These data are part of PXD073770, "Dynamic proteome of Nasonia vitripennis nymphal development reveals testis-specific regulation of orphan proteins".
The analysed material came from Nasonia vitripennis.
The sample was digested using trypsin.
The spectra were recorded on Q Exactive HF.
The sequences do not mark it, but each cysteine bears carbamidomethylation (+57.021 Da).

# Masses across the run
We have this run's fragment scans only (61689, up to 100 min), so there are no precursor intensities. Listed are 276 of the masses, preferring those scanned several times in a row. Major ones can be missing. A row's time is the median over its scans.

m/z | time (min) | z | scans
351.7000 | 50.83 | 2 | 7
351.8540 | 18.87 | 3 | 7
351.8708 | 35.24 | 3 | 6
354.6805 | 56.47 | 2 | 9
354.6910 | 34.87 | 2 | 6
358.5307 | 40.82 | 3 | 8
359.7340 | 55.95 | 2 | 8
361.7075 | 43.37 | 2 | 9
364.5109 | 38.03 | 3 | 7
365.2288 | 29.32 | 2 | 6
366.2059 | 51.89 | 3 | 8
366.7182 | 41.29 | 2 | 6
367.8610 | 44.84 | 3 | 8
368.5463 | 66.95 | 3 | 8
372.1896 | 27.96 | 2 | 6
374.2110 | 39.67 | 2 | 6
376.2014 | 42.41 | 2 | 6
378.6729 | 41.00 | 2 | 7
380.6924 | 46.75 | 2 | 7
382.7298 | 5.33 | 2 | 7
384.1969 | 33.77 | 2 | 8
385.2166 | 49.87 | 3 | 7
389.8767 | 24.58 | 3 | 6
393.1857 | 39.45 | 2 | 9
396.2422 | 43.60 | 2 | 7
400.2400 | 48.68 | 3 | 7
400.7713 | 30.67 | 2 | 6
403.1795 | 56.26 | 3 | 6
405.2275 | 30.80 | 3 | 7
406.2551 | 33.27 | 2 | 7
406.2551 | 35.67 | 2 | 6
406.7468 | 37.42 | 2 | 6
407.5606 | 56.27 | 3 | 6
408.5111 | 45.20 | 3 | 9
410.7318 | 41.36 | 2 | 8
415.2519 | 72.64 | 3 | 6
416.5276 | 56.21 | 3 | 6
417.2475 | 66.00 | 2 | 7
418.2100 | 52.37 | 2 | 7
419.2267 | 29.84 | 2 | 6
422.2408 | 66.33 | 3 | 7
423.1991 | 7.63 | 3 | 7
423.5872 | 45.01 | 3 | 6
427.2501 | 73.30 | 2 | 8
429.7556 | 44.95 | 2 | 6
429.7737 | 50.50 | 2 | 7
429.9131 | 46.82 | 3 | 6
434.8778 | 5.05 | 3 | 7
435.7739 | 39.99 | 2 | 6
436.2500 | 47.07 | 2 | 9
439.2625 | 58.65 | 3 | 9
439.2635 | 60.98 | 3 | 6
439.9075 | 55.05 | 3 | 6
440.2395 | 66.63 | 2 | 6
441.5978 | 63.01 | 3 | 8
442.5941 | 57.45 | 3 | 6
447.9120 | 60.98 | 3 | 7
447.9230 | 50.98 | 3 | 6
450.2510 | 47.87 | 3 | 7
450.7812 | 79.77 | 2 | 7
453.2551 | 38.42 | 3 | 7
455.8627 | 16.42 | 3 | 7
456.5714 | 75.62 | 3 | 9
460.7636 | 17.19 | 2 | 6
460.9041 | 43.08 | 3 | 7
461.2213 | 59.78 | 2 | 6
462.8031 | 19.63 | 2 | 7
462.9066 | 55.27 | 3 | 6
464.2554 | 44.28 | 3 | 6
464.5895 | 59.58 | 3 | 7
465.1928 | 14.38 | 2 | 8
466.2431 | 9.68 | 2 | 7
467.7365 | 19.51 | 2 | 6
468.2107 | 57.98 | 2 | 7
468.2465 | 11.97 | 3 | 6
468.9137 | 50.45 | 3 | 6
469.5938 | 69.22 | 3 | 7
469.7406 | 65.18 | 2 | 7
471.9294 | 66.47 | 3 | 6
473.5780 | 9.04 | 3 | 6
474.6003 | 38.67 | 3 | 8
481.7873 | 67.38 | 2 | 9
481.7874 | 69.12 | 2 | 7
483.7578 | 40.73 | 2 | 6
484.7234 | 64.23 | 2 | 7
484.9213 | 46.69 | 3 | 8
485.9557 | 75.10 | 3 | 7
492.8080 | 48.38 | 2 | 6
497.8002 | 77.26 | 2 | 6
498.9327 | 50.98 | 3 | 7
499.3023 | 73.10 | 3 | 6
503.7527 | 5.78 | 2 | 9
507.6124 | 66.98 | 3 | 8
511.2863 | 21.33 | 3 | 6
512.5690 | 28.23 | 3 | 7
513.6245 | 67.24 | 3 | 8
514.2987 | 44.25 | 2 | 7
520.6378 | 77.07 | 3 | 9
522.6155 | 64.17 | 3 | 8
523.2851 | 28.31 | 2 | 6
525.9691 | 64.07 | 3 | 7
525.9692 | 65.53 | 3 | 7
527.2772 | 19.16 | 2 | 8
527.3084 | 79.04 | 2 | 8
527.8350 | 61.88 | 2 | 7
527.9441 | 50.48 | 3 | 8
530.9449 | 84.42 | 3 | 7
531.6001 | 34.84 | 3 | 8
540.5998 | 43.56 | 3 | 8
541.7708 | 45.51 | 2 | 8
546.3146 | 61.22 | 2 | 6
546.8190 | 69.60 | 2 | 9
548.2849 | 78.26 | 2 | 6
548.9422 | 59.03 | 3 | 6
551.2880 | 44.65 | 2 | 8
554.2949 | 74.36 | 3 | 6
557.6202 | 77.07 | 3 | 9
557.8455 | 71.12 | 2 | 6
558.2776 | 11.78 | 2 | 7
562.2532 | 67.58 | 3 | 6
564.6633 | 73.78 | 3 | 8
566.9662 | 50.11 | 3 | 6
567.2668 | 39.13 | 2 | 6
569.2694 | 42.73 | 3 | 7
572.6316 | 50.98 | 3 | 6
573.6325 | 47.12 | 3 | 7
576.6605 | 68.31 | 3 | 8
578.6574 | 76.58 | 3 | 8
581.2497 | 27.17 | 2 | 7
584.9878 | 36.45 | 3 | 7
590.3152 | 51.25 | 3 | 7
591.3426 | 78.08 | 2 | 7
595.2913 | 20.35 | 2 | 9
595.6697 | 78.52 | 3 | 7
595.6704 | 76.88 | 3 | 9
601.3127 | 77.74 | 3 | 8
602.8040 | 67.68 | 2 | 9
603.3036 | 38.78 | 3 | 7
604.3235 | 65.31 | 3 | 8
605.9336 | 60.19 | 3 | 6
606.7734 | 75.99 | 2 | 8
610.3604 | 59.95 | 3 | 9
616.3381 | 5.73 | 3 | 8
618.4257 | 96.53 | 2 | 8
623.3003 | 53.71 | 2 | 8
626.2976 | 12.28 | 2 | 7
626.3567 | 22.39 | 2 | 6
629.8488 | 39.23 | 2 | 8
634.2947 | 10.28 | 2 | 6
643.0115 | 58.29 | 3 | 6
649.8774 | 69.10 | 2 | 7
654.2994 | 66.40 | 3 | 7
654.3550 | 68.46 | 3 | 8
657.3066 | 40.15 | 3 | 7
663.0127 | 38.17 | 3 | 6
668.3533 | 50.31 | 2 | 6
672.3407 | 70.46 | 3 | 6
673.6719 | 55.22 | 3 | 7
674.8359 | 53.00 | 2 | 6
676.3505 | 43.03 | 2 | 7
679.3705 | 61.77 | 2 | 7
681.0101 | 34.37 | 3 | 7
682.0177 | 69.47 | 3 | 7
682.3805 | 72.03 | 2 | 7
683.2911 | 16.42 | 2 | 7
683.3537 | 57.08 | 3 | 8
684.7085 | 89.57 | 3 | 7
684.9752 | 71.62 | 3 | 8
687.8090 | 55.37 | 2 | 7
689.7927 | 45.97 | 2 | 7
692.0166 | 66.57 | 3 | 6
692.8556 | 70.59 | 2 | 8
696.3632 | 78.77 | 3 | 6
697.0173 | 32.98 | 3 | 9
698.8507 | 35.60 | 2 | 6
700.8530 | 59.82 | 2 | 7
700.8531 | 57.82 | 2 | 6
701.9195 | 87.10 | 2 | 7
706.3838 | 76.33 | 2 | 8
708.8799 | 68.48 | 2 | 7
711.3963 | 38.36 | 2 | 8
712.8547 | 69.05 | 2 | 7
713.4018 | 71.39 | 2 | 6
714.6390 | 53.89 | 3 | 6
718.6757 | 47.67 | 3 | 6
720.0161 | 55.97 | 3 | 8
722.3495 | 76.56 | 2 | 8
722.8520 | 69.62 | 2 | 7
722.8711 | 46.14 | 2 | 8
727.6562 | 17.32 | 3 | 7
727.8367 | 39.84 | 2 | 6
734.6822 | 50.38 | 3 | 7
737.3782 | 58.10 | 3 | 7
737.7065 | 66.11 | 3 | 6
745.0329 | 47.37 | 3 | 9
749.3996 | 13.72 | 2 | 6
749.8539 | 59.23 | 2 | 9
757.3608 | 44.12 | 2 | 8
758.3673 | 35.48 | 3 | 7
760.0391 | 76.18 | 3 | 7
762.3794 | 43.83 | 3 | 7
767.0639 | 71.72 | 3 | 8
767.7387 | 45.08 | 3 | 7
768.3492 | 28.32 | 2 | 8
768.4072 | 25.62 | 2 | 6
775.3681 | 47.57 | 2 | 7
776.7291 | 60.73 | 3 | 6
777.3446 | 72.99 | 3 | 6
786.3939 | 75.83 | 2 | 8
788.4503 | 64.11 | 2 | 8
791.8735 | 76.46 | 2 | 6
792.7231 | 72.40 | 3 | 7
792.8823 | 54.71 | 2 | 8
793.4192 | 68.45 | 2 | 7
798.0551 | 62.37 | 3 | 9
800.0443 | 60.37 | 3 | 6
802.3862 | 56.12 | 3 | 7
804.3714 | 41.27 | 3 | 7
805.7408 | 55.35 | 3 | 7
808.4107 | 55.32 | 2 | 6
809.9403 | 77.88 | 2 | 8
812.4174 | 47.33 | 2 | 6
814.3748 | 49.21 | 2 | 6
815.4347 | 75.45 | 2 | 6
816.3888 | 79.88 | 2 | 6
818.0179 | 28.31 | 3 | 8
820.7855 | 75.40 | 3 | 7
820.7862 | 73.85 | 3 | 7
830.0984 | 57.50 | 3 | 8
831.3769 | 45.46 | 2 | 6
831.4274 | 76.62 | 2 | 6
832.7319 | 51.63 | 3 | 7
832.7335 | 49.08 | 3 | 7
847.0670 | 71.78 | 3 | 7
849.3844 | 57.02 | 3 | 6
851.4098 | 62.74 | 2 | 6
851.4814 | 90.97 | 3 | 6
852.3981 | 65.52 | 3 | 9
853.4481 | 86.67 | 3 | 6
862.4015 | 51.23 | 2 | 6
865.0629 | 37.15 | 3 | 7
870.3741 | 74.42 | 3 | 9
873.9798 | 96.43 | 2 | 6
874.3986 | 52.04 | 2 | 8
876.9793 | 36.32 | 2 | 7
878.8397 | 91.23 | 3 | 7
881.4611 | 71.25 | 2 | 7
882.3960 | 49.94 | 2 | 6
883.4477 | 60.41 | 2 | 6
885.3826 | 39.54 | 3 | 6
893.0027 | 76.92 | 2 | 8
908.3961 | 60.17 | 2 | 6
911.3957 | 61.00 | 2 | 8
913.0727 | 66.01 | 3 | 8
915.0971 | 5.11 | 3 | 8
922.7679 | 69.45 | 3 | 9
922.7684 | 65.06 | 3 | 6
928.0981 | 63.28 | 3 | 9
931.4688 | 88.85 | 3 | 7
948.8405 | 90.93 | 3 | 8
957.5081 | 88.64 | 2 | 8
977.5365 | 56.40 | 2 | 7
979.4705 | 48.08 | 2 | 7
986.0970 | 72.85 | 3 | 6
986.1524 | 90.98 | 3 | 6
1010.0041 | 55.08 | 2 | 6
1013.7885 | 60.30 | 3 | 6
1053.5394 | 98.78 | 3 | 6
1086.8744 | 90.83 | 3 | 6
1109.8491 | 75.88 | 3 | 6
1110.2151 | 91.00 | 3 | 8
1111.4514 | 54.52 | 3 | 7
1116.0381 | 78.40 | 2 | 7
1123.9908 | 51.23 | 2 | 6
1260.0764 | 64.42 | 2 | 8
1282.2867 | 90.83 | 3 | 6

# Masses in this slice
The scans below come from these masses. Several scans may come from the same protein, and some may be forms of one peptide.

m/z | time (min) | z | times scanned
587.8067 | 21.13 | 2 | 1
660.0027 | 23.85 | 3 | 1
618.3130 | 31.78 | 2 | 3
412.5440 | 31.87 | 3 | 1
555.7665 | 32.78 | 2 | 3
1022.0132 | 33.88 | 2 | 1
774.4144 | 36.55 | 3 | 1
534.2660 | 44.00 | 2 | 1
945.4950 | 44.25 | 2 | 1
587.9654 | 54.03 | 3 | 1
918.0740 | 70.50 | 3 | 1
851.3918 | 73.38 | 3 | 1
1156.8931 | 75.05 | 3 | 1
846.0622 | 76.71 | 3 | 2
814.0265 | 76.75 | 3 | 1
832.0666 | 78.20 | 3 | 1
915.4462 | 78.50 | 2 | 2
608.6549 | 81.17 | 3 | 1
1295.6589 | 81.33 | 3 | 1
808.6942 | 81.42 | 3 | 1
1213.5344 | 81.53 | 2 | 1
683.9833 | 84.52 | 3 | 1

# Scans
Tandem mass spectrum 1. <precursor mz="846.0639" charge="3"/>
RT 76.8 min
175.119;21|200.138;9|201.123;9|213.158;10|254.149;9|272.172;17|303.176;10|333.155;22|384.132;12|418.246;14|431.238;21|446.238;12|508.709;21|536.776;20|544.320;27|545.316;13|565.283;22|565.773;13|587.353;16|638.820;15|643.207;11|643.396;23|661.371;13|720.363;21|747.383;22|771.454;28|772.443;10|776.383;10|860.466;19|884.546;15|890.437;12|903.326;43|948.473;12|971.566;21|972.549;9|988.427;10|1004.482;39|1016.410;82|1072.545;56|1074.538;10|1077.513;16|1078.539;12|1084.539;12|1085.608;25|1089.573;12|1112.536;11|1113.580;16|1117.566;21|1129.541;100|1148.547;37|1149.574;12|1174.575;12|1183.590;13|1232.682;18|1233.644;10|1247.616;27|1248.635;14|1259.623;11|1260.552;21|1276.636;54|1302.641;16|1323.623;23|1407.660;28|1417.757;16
Best hit: DMHGDSPYLIMFGPDICGPGTKK
Match probability: 0.99
Protein: Calreticulin (A0A7M6UNP1)
Fragment matches: 1016.410 b9; 1072.545 y10; 1276.636 y12; 903.326 b8; 1407.660 y13; 565.283 y11(2+); 747.383 y7; 508.709 b9(2+); 1260.552 b11; 536.776 y10(2+); 860.466 y8; 587.353 y6; 638.820 y12(2+); 384.132 b3; 890.437 y16-17(2+); 1112.536 y11-17; 643.207 b6; 1259.623 y12-17

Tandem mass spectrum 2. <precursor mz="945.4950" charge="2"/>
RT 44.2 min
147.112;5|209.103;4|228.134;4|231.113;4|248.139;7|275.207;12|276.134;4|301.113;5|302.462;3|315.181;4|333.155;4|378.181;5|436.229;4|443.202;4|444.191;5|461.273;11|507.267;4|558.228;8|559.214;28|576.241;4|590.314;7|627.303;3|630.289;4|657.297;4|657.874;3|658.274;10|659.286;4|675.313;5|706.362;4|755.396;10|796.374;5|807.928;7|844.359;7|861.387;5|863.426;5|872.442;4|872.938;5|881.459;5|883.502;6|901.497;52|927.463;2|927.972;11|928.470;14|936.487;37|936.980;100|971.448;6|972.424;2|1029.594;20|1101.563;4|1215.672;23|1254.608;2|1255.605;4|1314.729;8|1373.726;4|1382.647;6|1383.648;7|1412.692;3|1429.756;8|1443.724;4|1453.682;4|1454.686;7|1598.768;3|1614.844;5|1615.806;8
Best hit: QFGQDVWKPTIEGEKK
Match probability: 0.99
Protein: Calreticulin (A0A7M6UNP1)
Fragment matches: 936.980 p-17(2+); 901.497 y8; 936.487 p-18(2+); 559.214 b5-17; 1215.672 y10; 1029.594 y9; 275.207 y2; 461.273 y4; 658.274 b6-17; 1429.756 y12; 558.228 b5-18; 1314.729 y11; 248.139 a2; 844.359 b7-17; 590.314 y5; 807.928 y14(2+); 147.112 y1; 1614.844 y14; 675.313 b6; 881.459 y15(2+); 872.938 b15(2+) isotope; 444.191 b4-17; 861.387 b7; 863.426 b15-18(2+); 301.113 GQD internal; 315.181 WK internal; 333.155 b3; 276.134 b2; 657.297 b6-18; 576.241 b5; 443.202 b4-18; 872.442 b15(2+); 1412.692 b12-17; 657.874 y11(2+)
Likely also present: VQAHAGAALVNFSEDCAK (2+, m/z 944.46): 228.134 b2; 378.181 y3; 436.229 b4; 507.267 b5; 706.362 b8

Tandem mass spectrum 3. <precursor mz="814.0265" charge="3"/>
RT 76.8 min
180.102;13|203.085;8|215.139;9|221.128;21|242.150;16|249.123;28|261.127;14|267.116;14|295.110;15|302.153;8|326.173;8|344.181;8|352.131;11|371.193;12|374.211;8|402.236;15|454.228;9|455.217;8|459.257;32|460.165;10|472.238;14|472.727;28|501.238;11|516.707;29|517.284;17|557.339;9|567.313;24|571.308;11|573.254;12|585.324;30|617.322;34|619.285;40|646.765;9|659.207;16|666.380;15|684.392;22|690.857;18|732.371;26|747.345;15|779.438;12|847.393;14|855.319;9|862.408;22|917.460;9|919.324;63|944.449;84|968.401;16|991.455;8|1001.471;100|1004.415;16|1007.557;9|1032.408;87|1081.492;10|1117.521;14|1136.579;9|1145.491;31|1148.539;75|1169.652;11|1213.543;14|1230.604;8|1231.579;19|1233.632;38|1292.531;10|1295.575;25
Best hit: DM[Oxidation]HGDSPYLIM[Oxidation]FGPDICGPGTK
Match probability: 0.99
Protein: Calreticulin (A0A7M6UNP1)
Fragment matches: 1001.471 y10; 1032.408 b9; 944.449 y9; 1148.539 y11; 919.324 b8; 619.285 y6; 459.257 y5; 1145.491 b10; 516.707 b9(2+); 472.727 y9(2+); 732.371 y7; 1295.575 y12; 221.128 y5-18(2+); 1231.579 y12-64; 1004.415 a9; 659.207 b6; 402.236 y4; 295.110 M[Oxidation]F internal; 847.393 y8; 267.116 M[Oxidation]F-28 internal; 261.127 IM[Oxidation] internal; 573.254 b10(2+); 352.131 M[Oxidation]FG internal; 501.238 y10(2+); 1081.492 b10-64; 460.165 b8(2+); 1292.531 b11; 646.765 b11(2+); 326.173 PDI internal; 374.211 LIM[Oxidation] internal

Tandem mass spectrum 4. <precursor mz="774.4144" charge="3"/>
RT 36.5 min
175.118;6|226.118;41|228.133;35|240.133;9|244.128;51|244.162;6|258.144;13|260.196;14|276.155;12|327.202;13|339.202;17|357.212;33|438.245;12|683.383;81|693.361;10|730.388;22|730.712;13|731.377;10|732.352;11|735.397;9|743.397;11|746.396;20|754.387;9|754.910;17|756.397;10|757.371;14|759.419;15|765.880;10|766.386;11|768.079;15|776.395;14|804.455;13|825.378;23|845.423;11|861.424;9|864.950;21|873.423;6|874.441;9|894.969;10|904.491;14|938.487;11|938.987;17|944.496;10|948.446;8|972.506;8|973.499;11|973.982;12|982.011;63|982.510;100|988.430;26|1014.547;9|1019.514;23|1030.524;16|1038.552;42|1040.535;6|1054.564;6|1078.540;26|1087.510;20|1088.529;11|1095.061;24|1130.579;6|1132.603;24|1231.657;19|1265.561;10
Best hit: none found

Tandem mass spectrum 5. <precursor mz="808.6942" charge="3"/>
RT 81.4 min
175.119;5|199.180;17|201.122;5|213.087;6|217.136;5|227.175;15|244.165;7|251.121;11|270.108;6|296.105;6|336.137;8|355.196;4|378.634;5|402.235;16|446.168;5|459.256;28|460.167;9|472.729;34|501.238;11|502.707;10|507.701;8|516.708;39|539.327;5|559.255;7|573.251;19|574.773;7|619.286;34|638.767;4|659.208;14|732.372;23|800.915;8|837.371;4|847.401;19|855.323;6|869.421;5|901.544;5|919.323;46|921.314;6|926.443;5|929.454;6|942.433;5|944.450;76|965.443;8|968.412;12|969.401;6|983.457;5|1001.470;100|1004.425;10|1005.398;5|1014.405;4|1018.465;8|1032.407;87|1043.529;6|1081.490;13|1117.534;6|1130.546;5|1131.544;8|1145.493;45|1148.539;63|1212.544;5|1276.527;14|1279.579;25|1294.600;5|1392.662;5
Relative to scan 3, the neutral mass is about 16.00 Da lighter. Recurring here: that scan's y6, y7, y8, y9, y9(2+), y10, y10(2+) and y11. Moved by the same mass, divided by the ion's charge: that scan's b11 to 1276.527, b11(2+) to 638.767, y12 to 1279.579.
Best hit: DM[Oxidation]HGDSPYLIMFGPDICGPGTK
Match probability: 0.99
Protein: Calreticulin (A0A7M6UNP1)
Fragment matches: 1001.470 y10; 1032.407 b9; 944.450 y9; 1148.539 y11; 919.323 b8; 1145.493 b10; 516.708 b9(2+); 619.286 y6; 472.729 y9(2+); 459.256 y5; 1279.579 y12; 732.372 y7; 573.251 b10(2+); 847.401 y8; 199.180 LI-28 internal; 402.235 y4; 227.175 LI internal; 1276.527 b11; 659.208 b6; 1081.490 b10-64; 968.412 b9-64; 501.238 y10(2+); 460.167 b8(2+); 336.137 MFG internal; 507.701 b9-18(2+); 574.773 y11(2+); 213.087 PD internal; 270.108 GPD internal; 855.323 b8-64; 983.457 y10-18; 1392.662 y13; 378.634 b7(2+); 926.443 y9-18; 446.168 DICG internal; 638.767 b11(2+); 1014.405 b9-18

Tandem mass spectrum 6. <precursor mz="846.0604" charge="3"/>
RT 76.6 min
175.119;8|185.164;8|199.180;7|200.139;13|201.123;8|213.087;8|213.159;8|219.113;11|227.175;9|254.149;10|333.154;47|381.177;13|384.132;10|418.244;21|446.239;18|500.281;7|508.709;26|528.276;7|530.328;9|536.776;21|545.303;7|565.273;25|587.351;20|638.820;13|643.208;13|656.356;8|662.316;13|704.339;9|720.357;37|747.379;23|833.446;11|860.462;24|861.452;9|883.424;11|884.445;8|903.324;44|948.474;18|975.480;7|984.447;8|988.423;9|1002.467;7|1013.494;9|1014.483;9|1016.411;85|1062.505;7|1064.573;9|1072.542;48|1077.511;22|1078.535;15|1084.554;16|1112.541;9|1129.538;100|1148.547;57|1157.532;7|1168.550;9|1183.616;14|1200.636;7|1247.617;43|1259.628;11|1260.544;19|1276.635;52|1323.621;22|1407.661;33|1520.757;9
Same precursor as scan 1 and at about the same time. Shared peaks include that scan's y6, y7, y8, y10, y10(2+), y12, y12(2+) and y13.
Best hit: DMHGDSPYLIMFGPDICGPGTKK
Match probability: 0.99
Protein: Calreticulin (A0A7M6UNP1)
Fragment matches: 1016.411 b9; 1276.635 y12; 1072.542 y10; 903.324 b8; 1407.661 y13; 508.709 b9(2+); 860.462 y8; 747.379 y7; 536.776 y10(2+); 587.351 y6; 1260.544 b11; 643.208 b6; 638.820 y12(2+); 384.132 b3; 1520.757 y14; 704.339 y13(2+); 1112.541 y11-17; 988.423 a9; 530.328 y5; 227.175 LI internal; 213.087 PD internal; 975.480 y9; 199.180 LI-28 internal

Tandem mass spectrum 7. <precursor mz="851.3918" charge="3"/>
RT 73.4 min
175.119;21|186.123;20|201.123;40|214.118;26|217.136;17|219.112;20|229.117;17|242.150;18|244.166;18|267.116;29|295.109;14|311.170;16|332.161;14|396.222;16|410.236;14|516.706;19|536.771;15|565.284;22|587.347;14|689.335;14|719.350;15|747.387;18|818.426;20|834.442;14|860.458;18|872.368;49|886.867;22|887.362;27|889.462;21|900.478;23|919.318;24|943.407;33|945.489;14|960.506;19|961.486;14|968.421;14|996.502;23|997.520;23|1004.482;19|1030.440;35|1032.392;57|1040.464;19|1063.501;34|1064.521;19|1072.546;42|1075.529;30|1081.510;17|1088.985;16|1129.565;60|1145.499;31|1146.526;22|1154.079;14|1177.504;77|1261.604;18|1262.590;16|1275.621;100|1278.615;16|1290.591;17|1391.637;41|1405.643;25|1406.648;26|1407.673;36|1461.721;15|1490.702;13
Against scan 1, this peptide measures about 15.98 Da heavier. Recurring here: that scan's y6, y7, y8, y10, y10(2+), y11(2+) and y13. Moved by the same mass, divided by the ion's charge: that scan's b8 to 919.318, b9 to 1032.392, b9(2+) to 516.706.
Best hit: DM[Oxidation]HGDSPYLIMFGPDICGPGTKK
Match probability: 0.90
Protein: Calreticulin (A0A7M6UNP1)
Fragment matches: 1129.565 y11; 1032.392 b9; 1072.546 y10; 1407.673 y13; 1145.499 b10; 919.318 b8; 565.284 y11(2+); 516.706 b9(2+); 747.387 y7; 860.458 y8; 536.771 y10(2+); 587.347 y6

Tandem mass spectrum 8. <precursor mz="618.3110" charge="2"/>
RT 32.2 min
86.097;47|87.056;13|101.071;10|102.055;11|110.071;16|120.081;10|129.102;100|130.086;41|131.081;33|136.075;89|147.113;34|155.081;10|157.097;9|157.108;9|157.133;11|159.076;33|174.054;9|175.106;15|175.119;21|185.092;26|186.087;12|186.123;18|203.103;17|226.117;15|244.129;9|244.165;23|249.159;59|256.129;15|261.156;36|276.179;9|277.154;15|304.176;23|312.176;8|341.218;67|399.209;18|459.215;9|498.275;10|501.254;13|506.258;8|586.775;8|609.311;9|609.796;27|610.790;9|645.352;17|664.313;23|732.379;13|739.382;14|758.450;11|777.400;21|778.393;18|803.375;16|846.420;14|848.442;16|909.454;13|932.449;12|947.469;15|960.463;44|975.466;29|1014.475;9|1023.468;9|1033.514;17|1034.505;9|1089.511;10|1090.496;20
Best hit: RFPPFSNENK
Match probability: 0.99
Protein: Calreticulin (A0A7M6UNP1)
Fragment matches: 129.102 y1-18; 130.086 y1-17; 261.156 y2; 147.113 y1; 975.466 b8; 609.796 p-17(2+); 304.176 b2; 645.352 b5; 947.469 a8; 846.420 b7; 87.056 immonium N; 732.379 b6; 932.449 y8; 102.055 immonium E; 1089.511 b9; 498.275 b4; 120.081 immonium F; 244.129 y2-17; 609.311 p-18(2+); 276.179 a2
Likely also present: TTANAIYCPPK (2+, m/z 618.31): 203.103 b2; 244.165 y2; 341.218 y3; 664.313 y5; 777.400 y6; 1033.514 y9

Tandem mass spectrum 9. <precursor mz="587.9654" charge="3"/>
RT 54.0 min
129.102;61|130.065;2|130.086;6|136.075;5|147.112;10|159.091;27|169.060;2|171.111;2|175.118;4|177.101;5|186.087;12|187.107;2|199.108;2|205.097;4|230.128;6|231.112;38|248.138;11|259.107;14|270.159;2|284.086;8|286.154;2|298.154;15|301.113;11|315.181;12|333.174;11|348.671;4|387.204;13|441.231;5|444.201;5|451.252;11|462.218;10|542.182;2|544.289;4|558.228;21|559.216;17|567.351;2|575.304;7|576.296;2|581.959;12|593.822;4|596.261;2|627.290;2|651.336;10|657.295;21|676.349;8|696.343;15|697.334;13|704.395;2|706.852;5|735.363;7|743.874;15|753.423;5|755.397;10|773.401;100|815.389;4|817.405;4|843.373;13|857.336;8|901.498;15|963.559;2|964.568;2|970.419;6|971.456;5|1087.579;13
Compared with scan 2, the neutral mass is about 128.10 Da lighter. The peaks in common include that scan's y1. Moved by the same mass: that scan's y4 to 333.174 (y3 here), y5 to 462.218 (y4 here), y8 to 773.401 (y7 here), y9 to 901.498 (y8 here), y10 to 1087.579 (y9 here).
Best hit: QFGQDVWKPTIEGEK
Match probability: 0.99
Protein: Calreticulin (A0A7M6UNP1)
Fragment matches: 773.401 y7; 129.102 y1-18; 159.091 immonium W; 558.228 b5-18; 657.295 b6-18; 559.216 b5-17; 743.874 b13(2+); 901.498 y8; 259.107 b2-17; 387.204 y7(2+); 1087.579 y9; 843.373 b7-18; 186.087 GQ internal; 581.959 p-18(3+); 315.181 WK internal; 451.252 y8(2+); 301.113 GQD internal; 248.138 a2; 333.174 y3; 147.112 y1; 755.397 y7-18; 651.336 y11(2+); 462.218 y4; 676.349 y6; 575.304 y5; 735.363 b13-17(2+); 130.086 y1-17; 706.852 b12-17(2+); 971.456 b8-18; 441.231 PTIE internal; 444.201 y4-18; 177.101 FG-28 internal; 817.405 y14(2+); 544.289 y9(2+); 593.822 y10(2+); 205.097 FG internal; 199.108 PT internal; 286.154 VW internal; 171.111 PT-28 internal

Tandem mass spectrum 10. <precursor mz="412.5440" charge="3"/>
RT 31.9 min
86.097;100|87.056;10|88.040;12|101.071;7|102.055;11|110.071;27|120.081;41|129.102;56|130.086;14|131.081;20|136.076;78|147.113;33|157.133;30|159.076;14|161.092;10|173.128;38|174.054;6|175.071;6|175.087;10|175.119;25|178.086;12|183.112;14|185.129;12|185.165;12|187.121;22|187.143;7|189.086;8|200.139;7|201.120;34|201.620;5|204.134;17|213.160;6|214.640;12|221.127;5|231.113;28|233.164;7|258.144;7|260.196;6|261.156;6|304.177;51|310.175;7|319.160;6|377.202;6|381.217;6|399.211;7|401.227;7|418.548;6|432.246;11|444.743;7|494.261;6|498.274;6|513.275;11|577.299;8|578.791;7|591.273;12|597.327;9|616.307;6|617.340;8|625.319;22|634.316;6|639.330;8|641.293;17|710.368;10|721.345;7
The same neutral mass as scan 8, in a different charge state and at about the same time. The peaks in common include that scan's b2, y1 and y2.
Best hit: RFPPFSNENK
Match probability: 0.99
Protein: Calreticulin (A0A7M6UNP1)
Fragment matches: 129.102 y1-18; 304.177 b2; 120.081 immonium F; 201.120 b3(2+); 147.113 y1; 131.081 y2(2+); 130.086 y1-17; 591.273 y5; 102.055 immonium E; 87.056 immonium N; 401.227 b3; 261.156 y2; 201.620 b3(2+) isotope

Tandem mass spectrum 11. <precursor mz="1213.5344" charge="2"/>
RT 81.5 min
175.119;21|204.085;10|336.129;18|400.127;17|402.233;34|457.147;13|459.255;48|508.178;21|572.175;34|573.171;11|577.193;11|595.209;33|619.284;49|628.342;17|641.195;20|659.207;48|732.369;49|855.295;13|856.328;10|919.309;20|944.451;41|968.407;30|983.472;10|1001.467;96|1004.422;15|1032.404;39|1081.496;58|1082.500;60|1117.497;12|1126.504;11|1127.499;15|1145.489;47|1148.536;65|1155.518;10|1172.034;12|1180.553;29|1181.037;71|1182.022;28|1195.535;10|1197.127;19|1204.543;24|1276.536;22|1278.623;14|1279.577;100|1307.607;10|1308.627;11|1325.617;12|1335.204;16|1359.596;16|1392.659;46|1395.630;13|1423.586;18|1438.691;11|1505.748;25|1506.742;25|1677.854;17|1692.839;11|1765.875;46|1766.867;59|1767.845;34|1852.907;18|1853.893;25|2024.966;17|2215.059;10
Best hit: DM[Oxidation]HGDSPYLIMFGPDICGPGTK via the M+2 peak
Match probability: 0.99
Protein: Calreticulin (A0A7M6UNP1)
Fragment matches: 1279.577 y12; 1001.467 y10; 1148.536 y11; 1081.496 y20(2+); 732.369 y7; 619.284 y6; 459.255 y5; 659.207 b6; 1145.489 b10; 1392.659 y13; 944.451 y9; 1032.404 b9; 402.233 y4; 572.175 b5; 595.209 b6-64; 968.407 b9-64; 1506.742 y14 isotope; 1505.748 y14; 1276.536 b11; 508.178 b5-64; 641.195 b6-18; 336.129 b3-64; 1423.586 b12; 400.127 b3; 1359.596 b12-64; 457.147 b4; 1117.497 a10

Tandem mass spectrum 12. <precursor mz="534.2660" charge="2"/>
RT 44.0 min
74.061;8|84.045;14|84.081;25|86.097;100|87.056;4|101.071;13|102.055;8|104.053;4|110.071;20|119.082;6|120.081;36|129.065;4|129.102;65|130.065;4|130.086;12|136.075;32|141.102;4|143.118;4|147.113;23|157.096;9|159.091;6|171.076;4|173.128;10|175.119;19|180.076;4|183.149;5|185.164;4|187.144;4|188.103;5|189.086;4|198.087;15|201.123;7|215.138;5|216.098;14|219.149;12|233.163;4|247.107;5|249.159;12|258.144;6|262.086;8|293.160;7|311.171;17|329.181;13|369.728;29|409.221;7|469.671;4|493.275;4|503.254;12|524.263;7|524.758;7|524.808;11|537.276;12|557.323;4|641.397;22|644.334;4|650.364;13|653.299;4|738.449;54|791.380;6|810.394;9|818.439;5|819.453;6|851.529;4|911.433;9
Best hit: GVTCLQFSR
Match probability: 0.90
Protein: WD40 repeat-containing protein SMU1 (100117971, A0A7M7G2J5)
Fragment matches: 86.097 immonium L/I; 129.102 a2; 120.081 immonium F; 175.119 y1; 84.045 immonium Q-17; 101.071 immonium Q; 650.364 y5; 537.276 y4; 810.394 y6; 911.433 y7; 157.096 b2; 74.061 immonium T; 409.221 y3; 258.144 b3

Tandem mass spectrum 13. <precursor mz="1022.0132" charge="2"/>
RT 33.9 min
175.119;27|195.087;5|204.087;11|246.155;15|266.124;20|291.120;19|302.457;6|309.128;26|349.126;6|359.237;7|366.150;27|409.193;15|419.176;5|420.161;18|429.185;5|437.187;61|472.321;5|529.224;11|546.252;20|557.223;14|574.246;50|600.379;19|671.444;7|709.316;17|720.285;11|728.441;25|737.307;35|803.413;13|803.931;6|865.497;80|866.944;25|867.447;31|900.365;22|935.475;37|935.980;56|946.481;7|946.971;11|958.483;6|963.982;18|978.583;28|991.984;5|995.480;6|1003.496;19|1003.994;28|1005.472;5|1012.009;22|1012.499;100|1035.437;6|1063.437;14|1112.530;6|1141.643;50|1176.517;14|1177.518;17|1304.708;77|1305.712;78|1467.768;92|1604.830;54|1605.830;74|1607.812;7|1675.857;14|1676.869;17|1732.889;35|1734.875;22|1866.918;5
Best hit: not identified
Seems to contain ions of: NGHGAHYYYIHQQLLAR (2+, m/z 1021.01): 175.119 y1; 246.155 y2; 359.237 y3; 366.150 b4; 437.187 b5; 472.321 y4; 574.246 b6; 600.379 y5; 728.441 y6; 737.307 b7; 865.497 y7; 978.583 y8; 1063.437 b9; 1141.643 y9; 1176.517 b10; 1304.708 y10; 1467.768 y11; 1604.830 y12; 1732.889 y14

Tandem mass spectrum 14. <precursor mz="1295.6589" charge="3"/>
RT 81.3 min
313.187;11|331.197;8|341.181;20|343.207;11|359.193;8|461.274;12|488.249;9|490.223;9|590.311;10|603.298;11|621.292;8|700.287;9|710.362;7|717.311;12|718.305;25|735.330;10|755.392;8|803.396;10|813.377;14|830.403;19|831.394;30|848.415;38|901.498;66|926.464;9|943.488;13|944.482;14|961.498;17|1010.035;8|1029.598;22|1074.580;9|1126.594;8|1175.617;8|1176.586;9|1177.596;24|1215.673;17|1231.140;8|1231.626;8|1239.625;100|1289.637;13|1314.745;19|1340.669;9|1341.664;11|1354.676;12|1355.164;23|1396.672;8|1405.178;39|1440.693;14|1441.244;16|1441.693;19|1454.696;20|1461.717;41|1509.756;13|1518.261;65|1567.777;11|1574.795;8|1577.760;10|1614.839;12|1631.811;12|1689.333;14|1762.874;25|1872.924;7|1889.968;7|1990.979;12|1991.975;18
Best hit: SGTIFDNILLTDDPEYAKQFGQDVWKPTIEGEKK via the M+2 peak
Match probability: 0.99
Protein: Calreticulin (A0A7M6UNP1)
Fragment matches: 1239.625 y21(2+); 901.498 y8; 1518.261 y26(2+); 1461.717 y25(2+); 1405.178 y24(2+); 848.415 b8; 831.394 b8-17; 718.305 b7-17; 1762.874 y30(2+); 1029.598 y9; 341.181 b4-18; 1314.745 y11; 830.403 b8-18; 1215.673 y10; 961.498 b9; 944.482 b9-17; 1689.333 y29(2+); 943.488 b9-18; 1509.756 y26-17(2+); 717.311 b7-18; 1614.839 y14; 1631.811 b15; 461.274 y4; 1354.676 y23(2+); 735.330 b7; 590.311 y5; 1074.580 b10; 488.249 b5-18; 359.193 b4; 621.292 b6; 1126.594 y19(2+); 1396.672 y24-17(2+); 331.197 a4; 1175.617 b11; 1574.795 y27(2+); 1231.140 y21-17(2+); 1872.924 y16-17; 1889.968 y16

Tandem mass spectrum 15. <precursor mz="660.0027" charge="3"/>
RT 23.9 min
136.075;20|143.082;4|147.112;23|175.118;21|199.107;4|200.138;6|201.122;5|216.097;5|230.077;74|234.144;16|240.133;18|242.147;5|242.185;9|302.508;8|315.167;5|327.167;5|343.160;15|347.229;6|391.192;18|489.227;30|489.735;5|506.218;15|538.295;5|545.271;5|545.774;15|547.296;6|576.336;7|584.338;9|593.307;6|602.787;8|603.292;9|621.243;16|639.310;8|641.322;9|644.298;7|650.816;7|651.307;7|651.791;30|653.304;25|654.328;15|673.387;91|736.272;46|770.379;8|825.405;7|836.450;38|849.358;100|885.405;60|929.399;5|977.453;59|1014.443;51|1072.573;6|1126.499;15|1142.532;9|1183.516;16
Best hit: AAVRDQEDEKYPTQLSK
Match probability: 0.99
Protein: WD40 repeat-containing protein SMU1 (100117971, A0A7M7G2J5)
Fragment matches: 673.387 y6; 885.405 b8; 1014.443 b9; 836.450 y7; 653.304 b11(2+); 147.112 y1; 136.075 immonium Y; 234.144 y2; 654.328 p-17(3+); 1142.532 b10; 770.379 b7; 576.336 y5; 644.298 b11-18(2+); 547.296 y9(2+); 347.229 y3; 242.147 b3; 327.167 PTQ internal; 538.295 y9-18(2+); 143.082 b2
Likely also present: DNIKLDDDSER (2+, m/z 660.31): 175.118 y1; 230.077 b2; 343.160 b3; 391.192 y3; 506.218 y4; 584.338 b5; 621.243 y5; 736.272 y6; 849.358 y7; 977.453 y8

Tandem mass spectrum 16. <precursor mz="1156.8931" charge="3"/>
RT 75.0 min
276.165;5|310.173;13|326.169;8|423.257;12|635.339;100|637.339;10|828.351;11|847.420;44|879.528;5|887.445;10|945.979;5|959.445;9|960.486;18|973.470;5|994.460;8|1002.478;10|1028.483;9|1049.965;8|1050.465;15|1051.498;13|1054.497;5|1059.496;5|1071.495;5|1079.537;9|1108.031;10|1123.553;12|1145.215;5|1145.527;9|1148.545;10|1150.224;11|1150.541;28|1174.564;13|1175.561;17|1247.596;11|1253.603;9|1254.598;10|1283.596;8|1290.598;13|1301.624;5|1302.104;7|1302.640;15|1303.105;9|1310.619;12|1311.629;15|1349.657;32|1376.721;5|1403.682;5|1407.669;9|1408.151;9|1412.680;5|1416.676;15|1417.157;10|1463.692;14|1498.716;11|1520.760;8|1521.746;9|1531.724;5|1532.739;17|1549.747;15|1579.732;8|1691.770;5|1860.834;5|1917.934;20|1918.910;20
Best hit: QIDNPNYKGPWVHPEIDNPEYLPDPDLYK via the M+2 peak
Match probability: 0.99
Protein: Calreticulin (A0A7M6UNP1)
Fragment matches: 635.339 y5; 847.420 y7; 1349.657 y11; 1150.541 p-17(3+); 1917.934 y16; 960.486 y8; 1532.739 b13-17; 1549.747 b13; 1302.640 y22-18(2+); 1416.676 b24(2+); 1311.629 y22(2+); 1463.692 y12; 310.173 y2; 1123.553 y9; 1310.619 b22(2+); 423.257 y3; 1247.596 y21(2+); 1498.716 y25(2+); 1150.224 p-18(3+); 828.351 b7-17; 1002.478 b17(2+); 1108.031 b19(2+); 1408.151 b24-17(2+); 1407.669 b24-18(2+); 1521.746 a13; 1303.105 y22-17(2+); 959.445 y16(2+); 326.169 LPD internal; 1302.104 b22-17(2+); 1301.624 b22-18(2+); 1412.680 b12; 1059.496 b18(2+); 1531.724 b13-18; 973.470 b8

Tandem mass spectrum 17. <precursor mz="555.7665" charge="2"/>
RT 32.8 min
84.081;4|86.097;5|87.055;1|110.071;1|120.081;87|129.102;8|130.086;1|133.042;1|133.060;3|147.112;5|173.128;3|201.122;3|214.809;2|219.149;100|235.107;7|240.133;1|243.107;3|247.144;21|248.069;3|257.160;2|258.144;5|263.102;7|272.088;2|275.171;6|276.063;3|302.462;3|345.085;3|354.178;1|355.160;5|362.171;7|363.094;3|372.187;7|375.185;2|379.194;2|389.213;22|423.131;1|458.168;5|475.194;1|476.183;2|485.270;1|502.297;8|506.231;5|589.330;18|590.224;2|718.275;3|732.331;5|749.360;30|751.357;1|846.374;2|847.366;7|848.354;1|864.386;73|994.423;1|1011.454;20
Best hit: VFDCSLNQK
Match probability: 0.99
Protein: Calreticulin (A0A7M6UNP1)
Fragment matches: 219.149 a2; 120.081 immonium F; 864.386 y7; 749.360 y6; 389.213 y3; 247.144 b2; 1011.454 y8; 589.330 y5; 129.102 y1-18; 502.297 y4; 372.187 y3-17; 235.107 FD-28 internal; 263.102 FD internal; 362.171 b3; 847.366 y7-17; 275.171 y2; 147.112 y1; 258.144 y2-17; 506.231 y8(2+); 732.331 y6-17; 86.097 immonium L/I; 84.081 immonium K-17; 243.107 NQ internal; 276.063 DC internal; 248.069 CS internal; 345.085 DCS-18 internal; 363.094 DCS internal; 173.128 SL-28 internal; 201.122 SL internal; 257.160 y2-18; 375.185 y6(2+); 846.374 y7-18; 476.183 DCSL internal; 994.423 y8-17; 133.042 immonium C(cam); 130.086 y1-17; 87.055 immonium N; 423.131 FDC internal; 475.194 CSLN internal; 485.270 y4-17

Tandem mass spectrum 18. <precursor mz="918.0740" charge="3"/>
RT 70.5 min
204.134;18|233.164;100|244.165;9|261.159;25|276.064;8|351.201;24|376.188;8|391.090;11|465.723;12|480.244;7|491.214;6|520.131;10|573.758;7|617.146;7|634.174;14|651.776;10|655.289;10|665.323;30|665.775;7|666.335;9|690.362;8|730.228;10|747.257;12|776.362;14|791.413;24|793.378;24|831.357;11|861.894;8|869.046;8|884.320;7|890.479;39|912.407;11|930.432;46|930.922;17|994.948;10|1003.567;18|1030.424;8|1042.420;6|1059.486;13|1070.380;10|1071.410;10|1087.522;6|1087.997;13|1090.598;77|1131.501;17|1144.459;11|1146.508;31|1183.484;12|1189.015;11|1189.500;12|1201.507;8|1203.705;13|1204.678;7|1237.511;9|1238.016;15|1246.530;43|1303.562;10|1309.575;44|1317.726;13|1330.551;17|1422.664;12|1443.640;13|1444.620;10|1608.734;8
Best hit: FIDDSWEHNWIYSEHQGQEFGK
Match probability: 0.99
Protein: Calreticulin (A0A7M6UNP1)
Fragment matches: 233.164 a2; 930.432 y8; 1309.575 y11; 1246.530 y20(2+); 1146.508 y10; 665.323 y6; 261.159 b2; 793.378 y7; 351.201 y3; 204.134 y2; 1330.551 b10; 1131.501 y18(2+); 1238.016 y20-17(2+); 776.362 y7-17; 1087.997 y17(2+); 1059.486 y9; 1443.640 b11; 465.723 y8(2+); 1422.664 y12; 831.357 y20(3+); 1144.459 b9; 912.407 p-17(3+); 1189.015 y19(2+); 994.948 y16(2+); 655.289 y11(2+); 1303.562 b21(2+); 1237.511 y20-18(2+); 376.188 b3; 1608.734 y13; 869.046 y21(3+); 1201.507 b19(2+); 1030.424 b8; 861.894 y14(2+); 573.758 y10(2+); 480.244 y4; 665.775 b10(2+); 491.214 b4
Likely also present: CDDENISIVTSEDVLK (2+, m/z 918.93): 276.064 b2; 391.090 b3; 520.131 b4; 634.174 b5; 690.362 y6; 747.257 b6; 791.413 y7; 890.479 y8; 1003.567 y9; 1090.598 y10; 1317.726 y12

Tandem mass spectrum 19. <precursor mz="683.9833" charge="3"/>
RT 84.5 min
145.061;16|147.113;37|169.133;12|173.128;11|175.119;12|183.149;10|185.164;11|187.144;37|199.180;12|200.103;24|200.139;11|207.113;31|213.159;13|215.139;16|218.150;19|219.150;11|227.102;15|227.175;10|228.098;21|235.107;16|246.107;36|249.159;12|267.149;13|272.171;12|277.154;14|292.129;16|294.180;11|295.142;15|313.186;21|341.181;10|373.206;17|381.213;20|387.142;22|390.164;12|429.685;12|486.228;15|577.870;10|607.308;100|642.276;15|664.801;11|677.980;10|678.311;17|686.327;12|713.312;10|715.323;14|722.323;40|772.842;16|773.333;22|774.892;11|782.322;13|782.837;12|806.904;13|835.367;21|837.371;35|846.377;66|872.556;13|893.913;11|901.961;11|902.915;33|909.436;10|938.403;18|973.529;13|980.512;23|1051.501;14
Best hit: SGTIFDNILLTDDPEYAK + a potassium ion in place of a proton (+37.956 Da) (site open)
Match probability: 0.90
Protein: Calreticulin (A0A7M6UNP1)
Fragment matches: 607.308 y5; 846.377 y14(2+); 722.323 y6; 147.113 y1; 187.144 TI-28 internal; 246.107 b3; 837.371 y7; 902.915 y15(2+); 207.113 YA-28 internal; 228.098 b3-18; 381.213 y3; 218.150 y2; 938.403 y8; 678.311 p-17(3+); 145.061 b2; 772.842 y13(2+); 215.139 TI internal; 235.107 YA internal; 227.102 PE internal; 1051.501 y9; 199.180 IL-28 internal; 390.164 PEY internal; 893.913 y15-18(2+); 200.139 y2-18; 227.175 IL internal; 677.980 p-18(3+); 341.181 b4-18

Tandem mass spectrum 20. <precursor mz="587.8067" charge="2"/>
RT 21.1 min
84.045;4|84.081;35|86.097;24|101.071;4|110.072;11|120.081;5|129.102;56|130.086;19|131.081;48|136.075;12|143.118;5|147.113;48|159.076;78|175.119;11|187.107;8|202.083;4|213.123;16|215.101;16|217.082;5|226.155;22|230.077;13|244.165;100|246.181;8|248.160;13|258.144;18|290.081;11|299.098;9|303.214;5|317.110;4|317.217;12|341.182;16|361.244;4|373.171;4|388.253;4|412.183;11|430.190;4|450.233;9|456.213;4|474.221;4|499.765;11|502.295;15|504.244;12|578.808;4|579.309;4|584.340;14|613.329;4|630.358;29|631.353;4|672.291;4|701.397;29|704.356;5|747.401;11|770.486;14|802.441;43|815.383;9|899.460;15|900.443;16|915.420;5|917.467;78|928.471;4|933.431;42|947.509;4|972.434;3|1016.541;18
Best hit: SAVDTAQNAAVK
Match probability: 0.99
Protein: phospholipase A1 (A0A7M7R0L6)
Fragment matches: 159.076 b2; 917.467 y9; 129.102 y1-18; 147.113 y1; 131.081 a2; 802.441 y8; 84.081 immonium K-17; 630.358 y6; 701.397 y7; 130.086 y1-17; 258.144 b3; 1016.541 y10; 215.101 VD internal; 900.443 y9-17; 899.460 y9-18; 502.295 y5; 317.217 y3; 499.765 y10-18(2+); 450.233 y9-18(2+); 246.181 y2; 187.107 VD-28 internal; 217.082 DT internal; 373.171 b4; 579.309 p-18(2+) isotope; 456.213 b5-18; 578.808 p-18(2+); 474.221 b5; 388.253 y4; 613.329 y6-17; 101.071 immonium Q; 84.045 immonium Q-17
Likely also present: NDSLYPKDPK (2+, m/z 588.80): 230.077 b2; 244.165 y2; 317.110 b3; 430.190 b4; 584.340 y5; 747.401 y6; 933.431 b8

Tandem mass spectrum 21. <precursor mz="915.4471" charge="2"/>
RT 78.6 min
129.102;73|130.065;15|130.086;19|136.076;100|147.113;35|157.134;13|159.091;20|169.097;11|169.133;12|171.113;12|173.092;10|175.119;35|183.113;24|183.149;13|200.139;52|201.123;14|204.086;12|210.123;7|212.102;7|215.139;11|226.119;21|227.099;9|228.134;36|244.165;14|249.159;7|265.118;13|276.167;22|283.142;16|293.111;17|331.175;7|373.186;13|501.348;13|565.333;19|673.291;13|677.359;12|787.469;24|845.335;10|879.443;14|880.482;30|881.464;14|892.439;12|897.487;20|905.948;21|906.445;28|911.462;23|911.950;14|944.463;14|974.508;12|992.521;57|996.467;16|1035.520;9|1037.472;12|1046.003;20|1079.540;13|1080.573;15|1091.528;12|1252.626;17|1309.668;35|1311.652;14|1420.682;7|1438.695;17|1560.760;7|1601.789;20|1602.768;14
Best hit: unidentified

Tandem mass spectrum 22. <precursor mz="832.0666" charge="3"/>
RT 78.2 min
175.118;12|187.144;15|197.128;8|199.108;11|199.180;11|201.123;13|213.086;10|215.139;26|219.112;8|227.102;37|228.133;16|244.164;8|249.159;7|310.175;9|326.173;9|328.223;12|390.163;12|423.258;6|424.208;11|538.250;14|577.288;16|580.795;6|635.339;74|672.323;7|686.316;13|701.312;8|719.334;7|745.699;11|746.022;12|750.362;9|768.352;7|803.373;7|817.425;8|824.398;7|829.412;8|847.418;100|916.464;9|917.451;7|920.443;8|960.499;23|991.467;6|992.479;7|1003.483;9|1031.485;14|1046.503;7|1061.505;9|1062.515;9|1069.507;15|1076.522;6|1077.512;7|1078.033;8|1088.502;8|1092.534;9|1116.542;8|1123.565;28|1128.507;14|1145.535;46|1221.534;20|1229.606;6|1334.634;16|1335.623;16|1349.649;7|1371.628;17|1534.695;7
Best hit: GPWVHPEIDNPEYLPDPDLYK
Match probability: 0.99
Protein: Calreticulin (A0A7M6UNP1)
Fragment matches: 847.418 y7; 635.339 y5; 1145.535 b10; 227.102 PE internal; 1123.565 y9; 960.499 y8; 1371.628 b12; 577.288 b5; 538.250 PDPDL internal; 1031.485 b9; 1128.507 b10-17; 686.316 b12(2+); 390.163 PEY internal; 199.108 PE-28 internal; 424.208 y7(2+); 213.086 PD internal; 916.464 b8; 750.362 y6; 310.175 y2; 829.412 y7-18; 701.312 PDPDLY internal; 1077.512 y18(2+); 1534.695 b13; 1349.649 y11; 803.373 b7; 824.398 b14(2+); 423.258 y3

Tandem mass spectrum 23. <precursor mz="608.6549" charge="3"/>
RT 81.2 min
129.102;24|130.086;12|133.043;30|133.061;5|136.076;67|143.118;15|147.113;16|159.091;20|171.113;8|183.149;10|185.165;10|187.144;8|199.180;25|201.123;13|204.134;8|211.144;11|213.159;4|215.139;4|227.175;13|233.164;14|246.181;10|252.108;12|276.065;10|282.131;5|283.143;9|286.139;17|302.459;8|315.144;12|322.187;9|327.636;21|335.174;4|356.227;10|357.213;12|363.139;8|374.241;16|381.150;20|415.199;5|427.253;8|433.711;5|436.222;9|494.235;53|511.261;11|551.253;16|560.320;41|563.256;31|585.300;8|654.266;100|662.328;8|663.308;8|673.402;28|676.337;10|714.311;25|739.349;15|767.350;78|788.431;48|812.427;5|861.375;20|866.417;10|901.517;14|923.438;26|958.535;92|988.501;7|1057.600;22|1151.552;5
Best hit: HNEICIVGLDLWQVK
Match probability: 0.99
Protein: Calreticulin (A0A7M6UNP1)
Fragment matches: 654.266 b5; 958.535 y8; 767.350 b6; 494.235 b4; 788.431 y6; 560.320 y4; 133.043 immonium C(cam); 673.402 y5; 923.438 b8; 129.102 y1-18; 1057.600 y9; 327.636 b5(2+); 159.091 immonium W; 381.150 b3; 286.139 GLD internal; 374.241 y3; 147.113 y1; 143.118 GL-28 internal; 901.517 y7; 130.086 y1-17; 252.108 b2; 357.213 y3-17; 315.144 WQ internal; 246.181 y2; 356.227 y3-18; 866.417 b7; 185.165 IV-28 internal; 363.139 b3-18; 171.113 GL internal; 433.711 b7(2+); 1151.552 b10; 415.199 DLW internal; 213.159 IV internal
Likely also present: ILEAIDSGYFYDTMGK (3+, m/z 608.29): 204.134 y2; 227.175 b2; 335.174 y3; 427.253 b4; 436.222 y4; 714.311 y6; 861.375 y7

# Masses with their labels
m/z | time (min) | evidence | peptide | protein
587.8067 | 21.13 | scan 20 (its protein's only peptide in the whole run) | SAVDTAQNAAVK | phospholipase A1 (A0A7M7R0L6) (rests on one peptide)
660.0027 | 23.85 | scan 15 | AAVRDQEDEKYPTQLSK | WD40 repeat-containing protein SMU1 (A0A7M7G2J5)
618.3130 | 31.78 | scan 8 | RFPPFSNENK | Calreticulin (A0A7M6UNP1)
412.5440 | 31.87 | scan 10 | RFPPFSNENK | Calreticulin (A0A7M6UNP1)
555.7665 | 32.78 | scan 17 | VFDCSLNQK | Calreticulin (A0A7M6UNP1)
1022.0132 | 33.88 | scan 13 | unassigned | -
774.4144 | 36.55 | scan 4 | unassigned | -
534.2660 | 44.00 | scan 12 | GVTCLQFSR | WD40 repeat-containing protein SMU1 (A0A7M7G2J5)
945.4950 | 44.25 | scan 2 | QFGQDVWKPTIEGEKK | Calreticulin (A0A7M6UNP1)
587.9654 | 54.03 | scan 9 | QFGQDVWKPTIEGEK | Calreticulin (A0A7M6UNP1)
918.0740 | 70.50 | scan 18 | FIDDSWEHNWIYSEHQGQEFGK | Calreticulin (A0A7M6UNP1)
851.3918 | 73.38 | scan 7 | DM[Oxidation]HGDSPYLIMFGPDICGPGTKK | Calreticulin (A0A7M6UNP1)
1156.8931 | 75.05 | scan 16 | QIDNPNYKGPWVHPEIDNPEYLPDPDLYK via the M+2 peak | Calreticulin (A0A7M6UNP1)
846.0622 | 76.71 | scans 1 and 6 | DMHGDSPYLIMFGPDICGPGTKK | Calreticulin (A0A7M6UNP1)
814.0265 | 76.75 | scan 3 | DM[Oxidation]HGDSPYLIM[Oxidation]FGPDICGPGTK | Calreticulin (A0A7M6UNP1)
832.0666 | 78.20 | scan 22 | GPWVHPEIDNPEYLPDPDLYK | Calreticulin (A0A7M6UNP1)
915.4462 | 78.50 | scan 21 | unassigned | -
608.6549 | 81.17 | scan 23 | HNEICIVGLDLWQVK | Calreticulin (A0A7M6UNP1)
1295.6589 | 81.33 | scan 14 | SGTIFDNILLTDDPEYAKQFGQDVWKPTIEGEKK via the M+2 peak | Calreticulin (A0A7M6UNP1)
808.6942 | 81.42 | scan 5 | DM[Oxidation]HGDSPYLIMFGPDICGPGTK | Calreticulin (A0A7M6UNP1)
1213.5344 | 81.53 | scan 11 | DM[Oxidation]HGDSPYLIMFGPDICGPGTK via the M+2 peak | Calreticulin (A0A7M6UNP1)
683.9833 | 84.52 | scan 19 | SGTIFDNILLTDDPEYAK with a potassium ion in place of a proton (+37.956 Da); the site is not settled | Calreticulin (A0A7M6UNP1)

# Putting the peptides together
- Scans 1, 2, 3, 5, 6, 7, 8, 9, 10, 11, 14, 16, 17, 18, 19, 22 and 23: 12 peptides of Calreticulin (A0A7M6UNP1). These scans cover residues 26-47, 79-88, 111-142 and 278-355 of its 403 residues.
- Scans 12 and 15: 2 peptides of WD40 repeat-containing protein SMU1 (100117971, A0A7M7G2J5). These scans cover residues 191-207 and 309-317 of its 510 residues.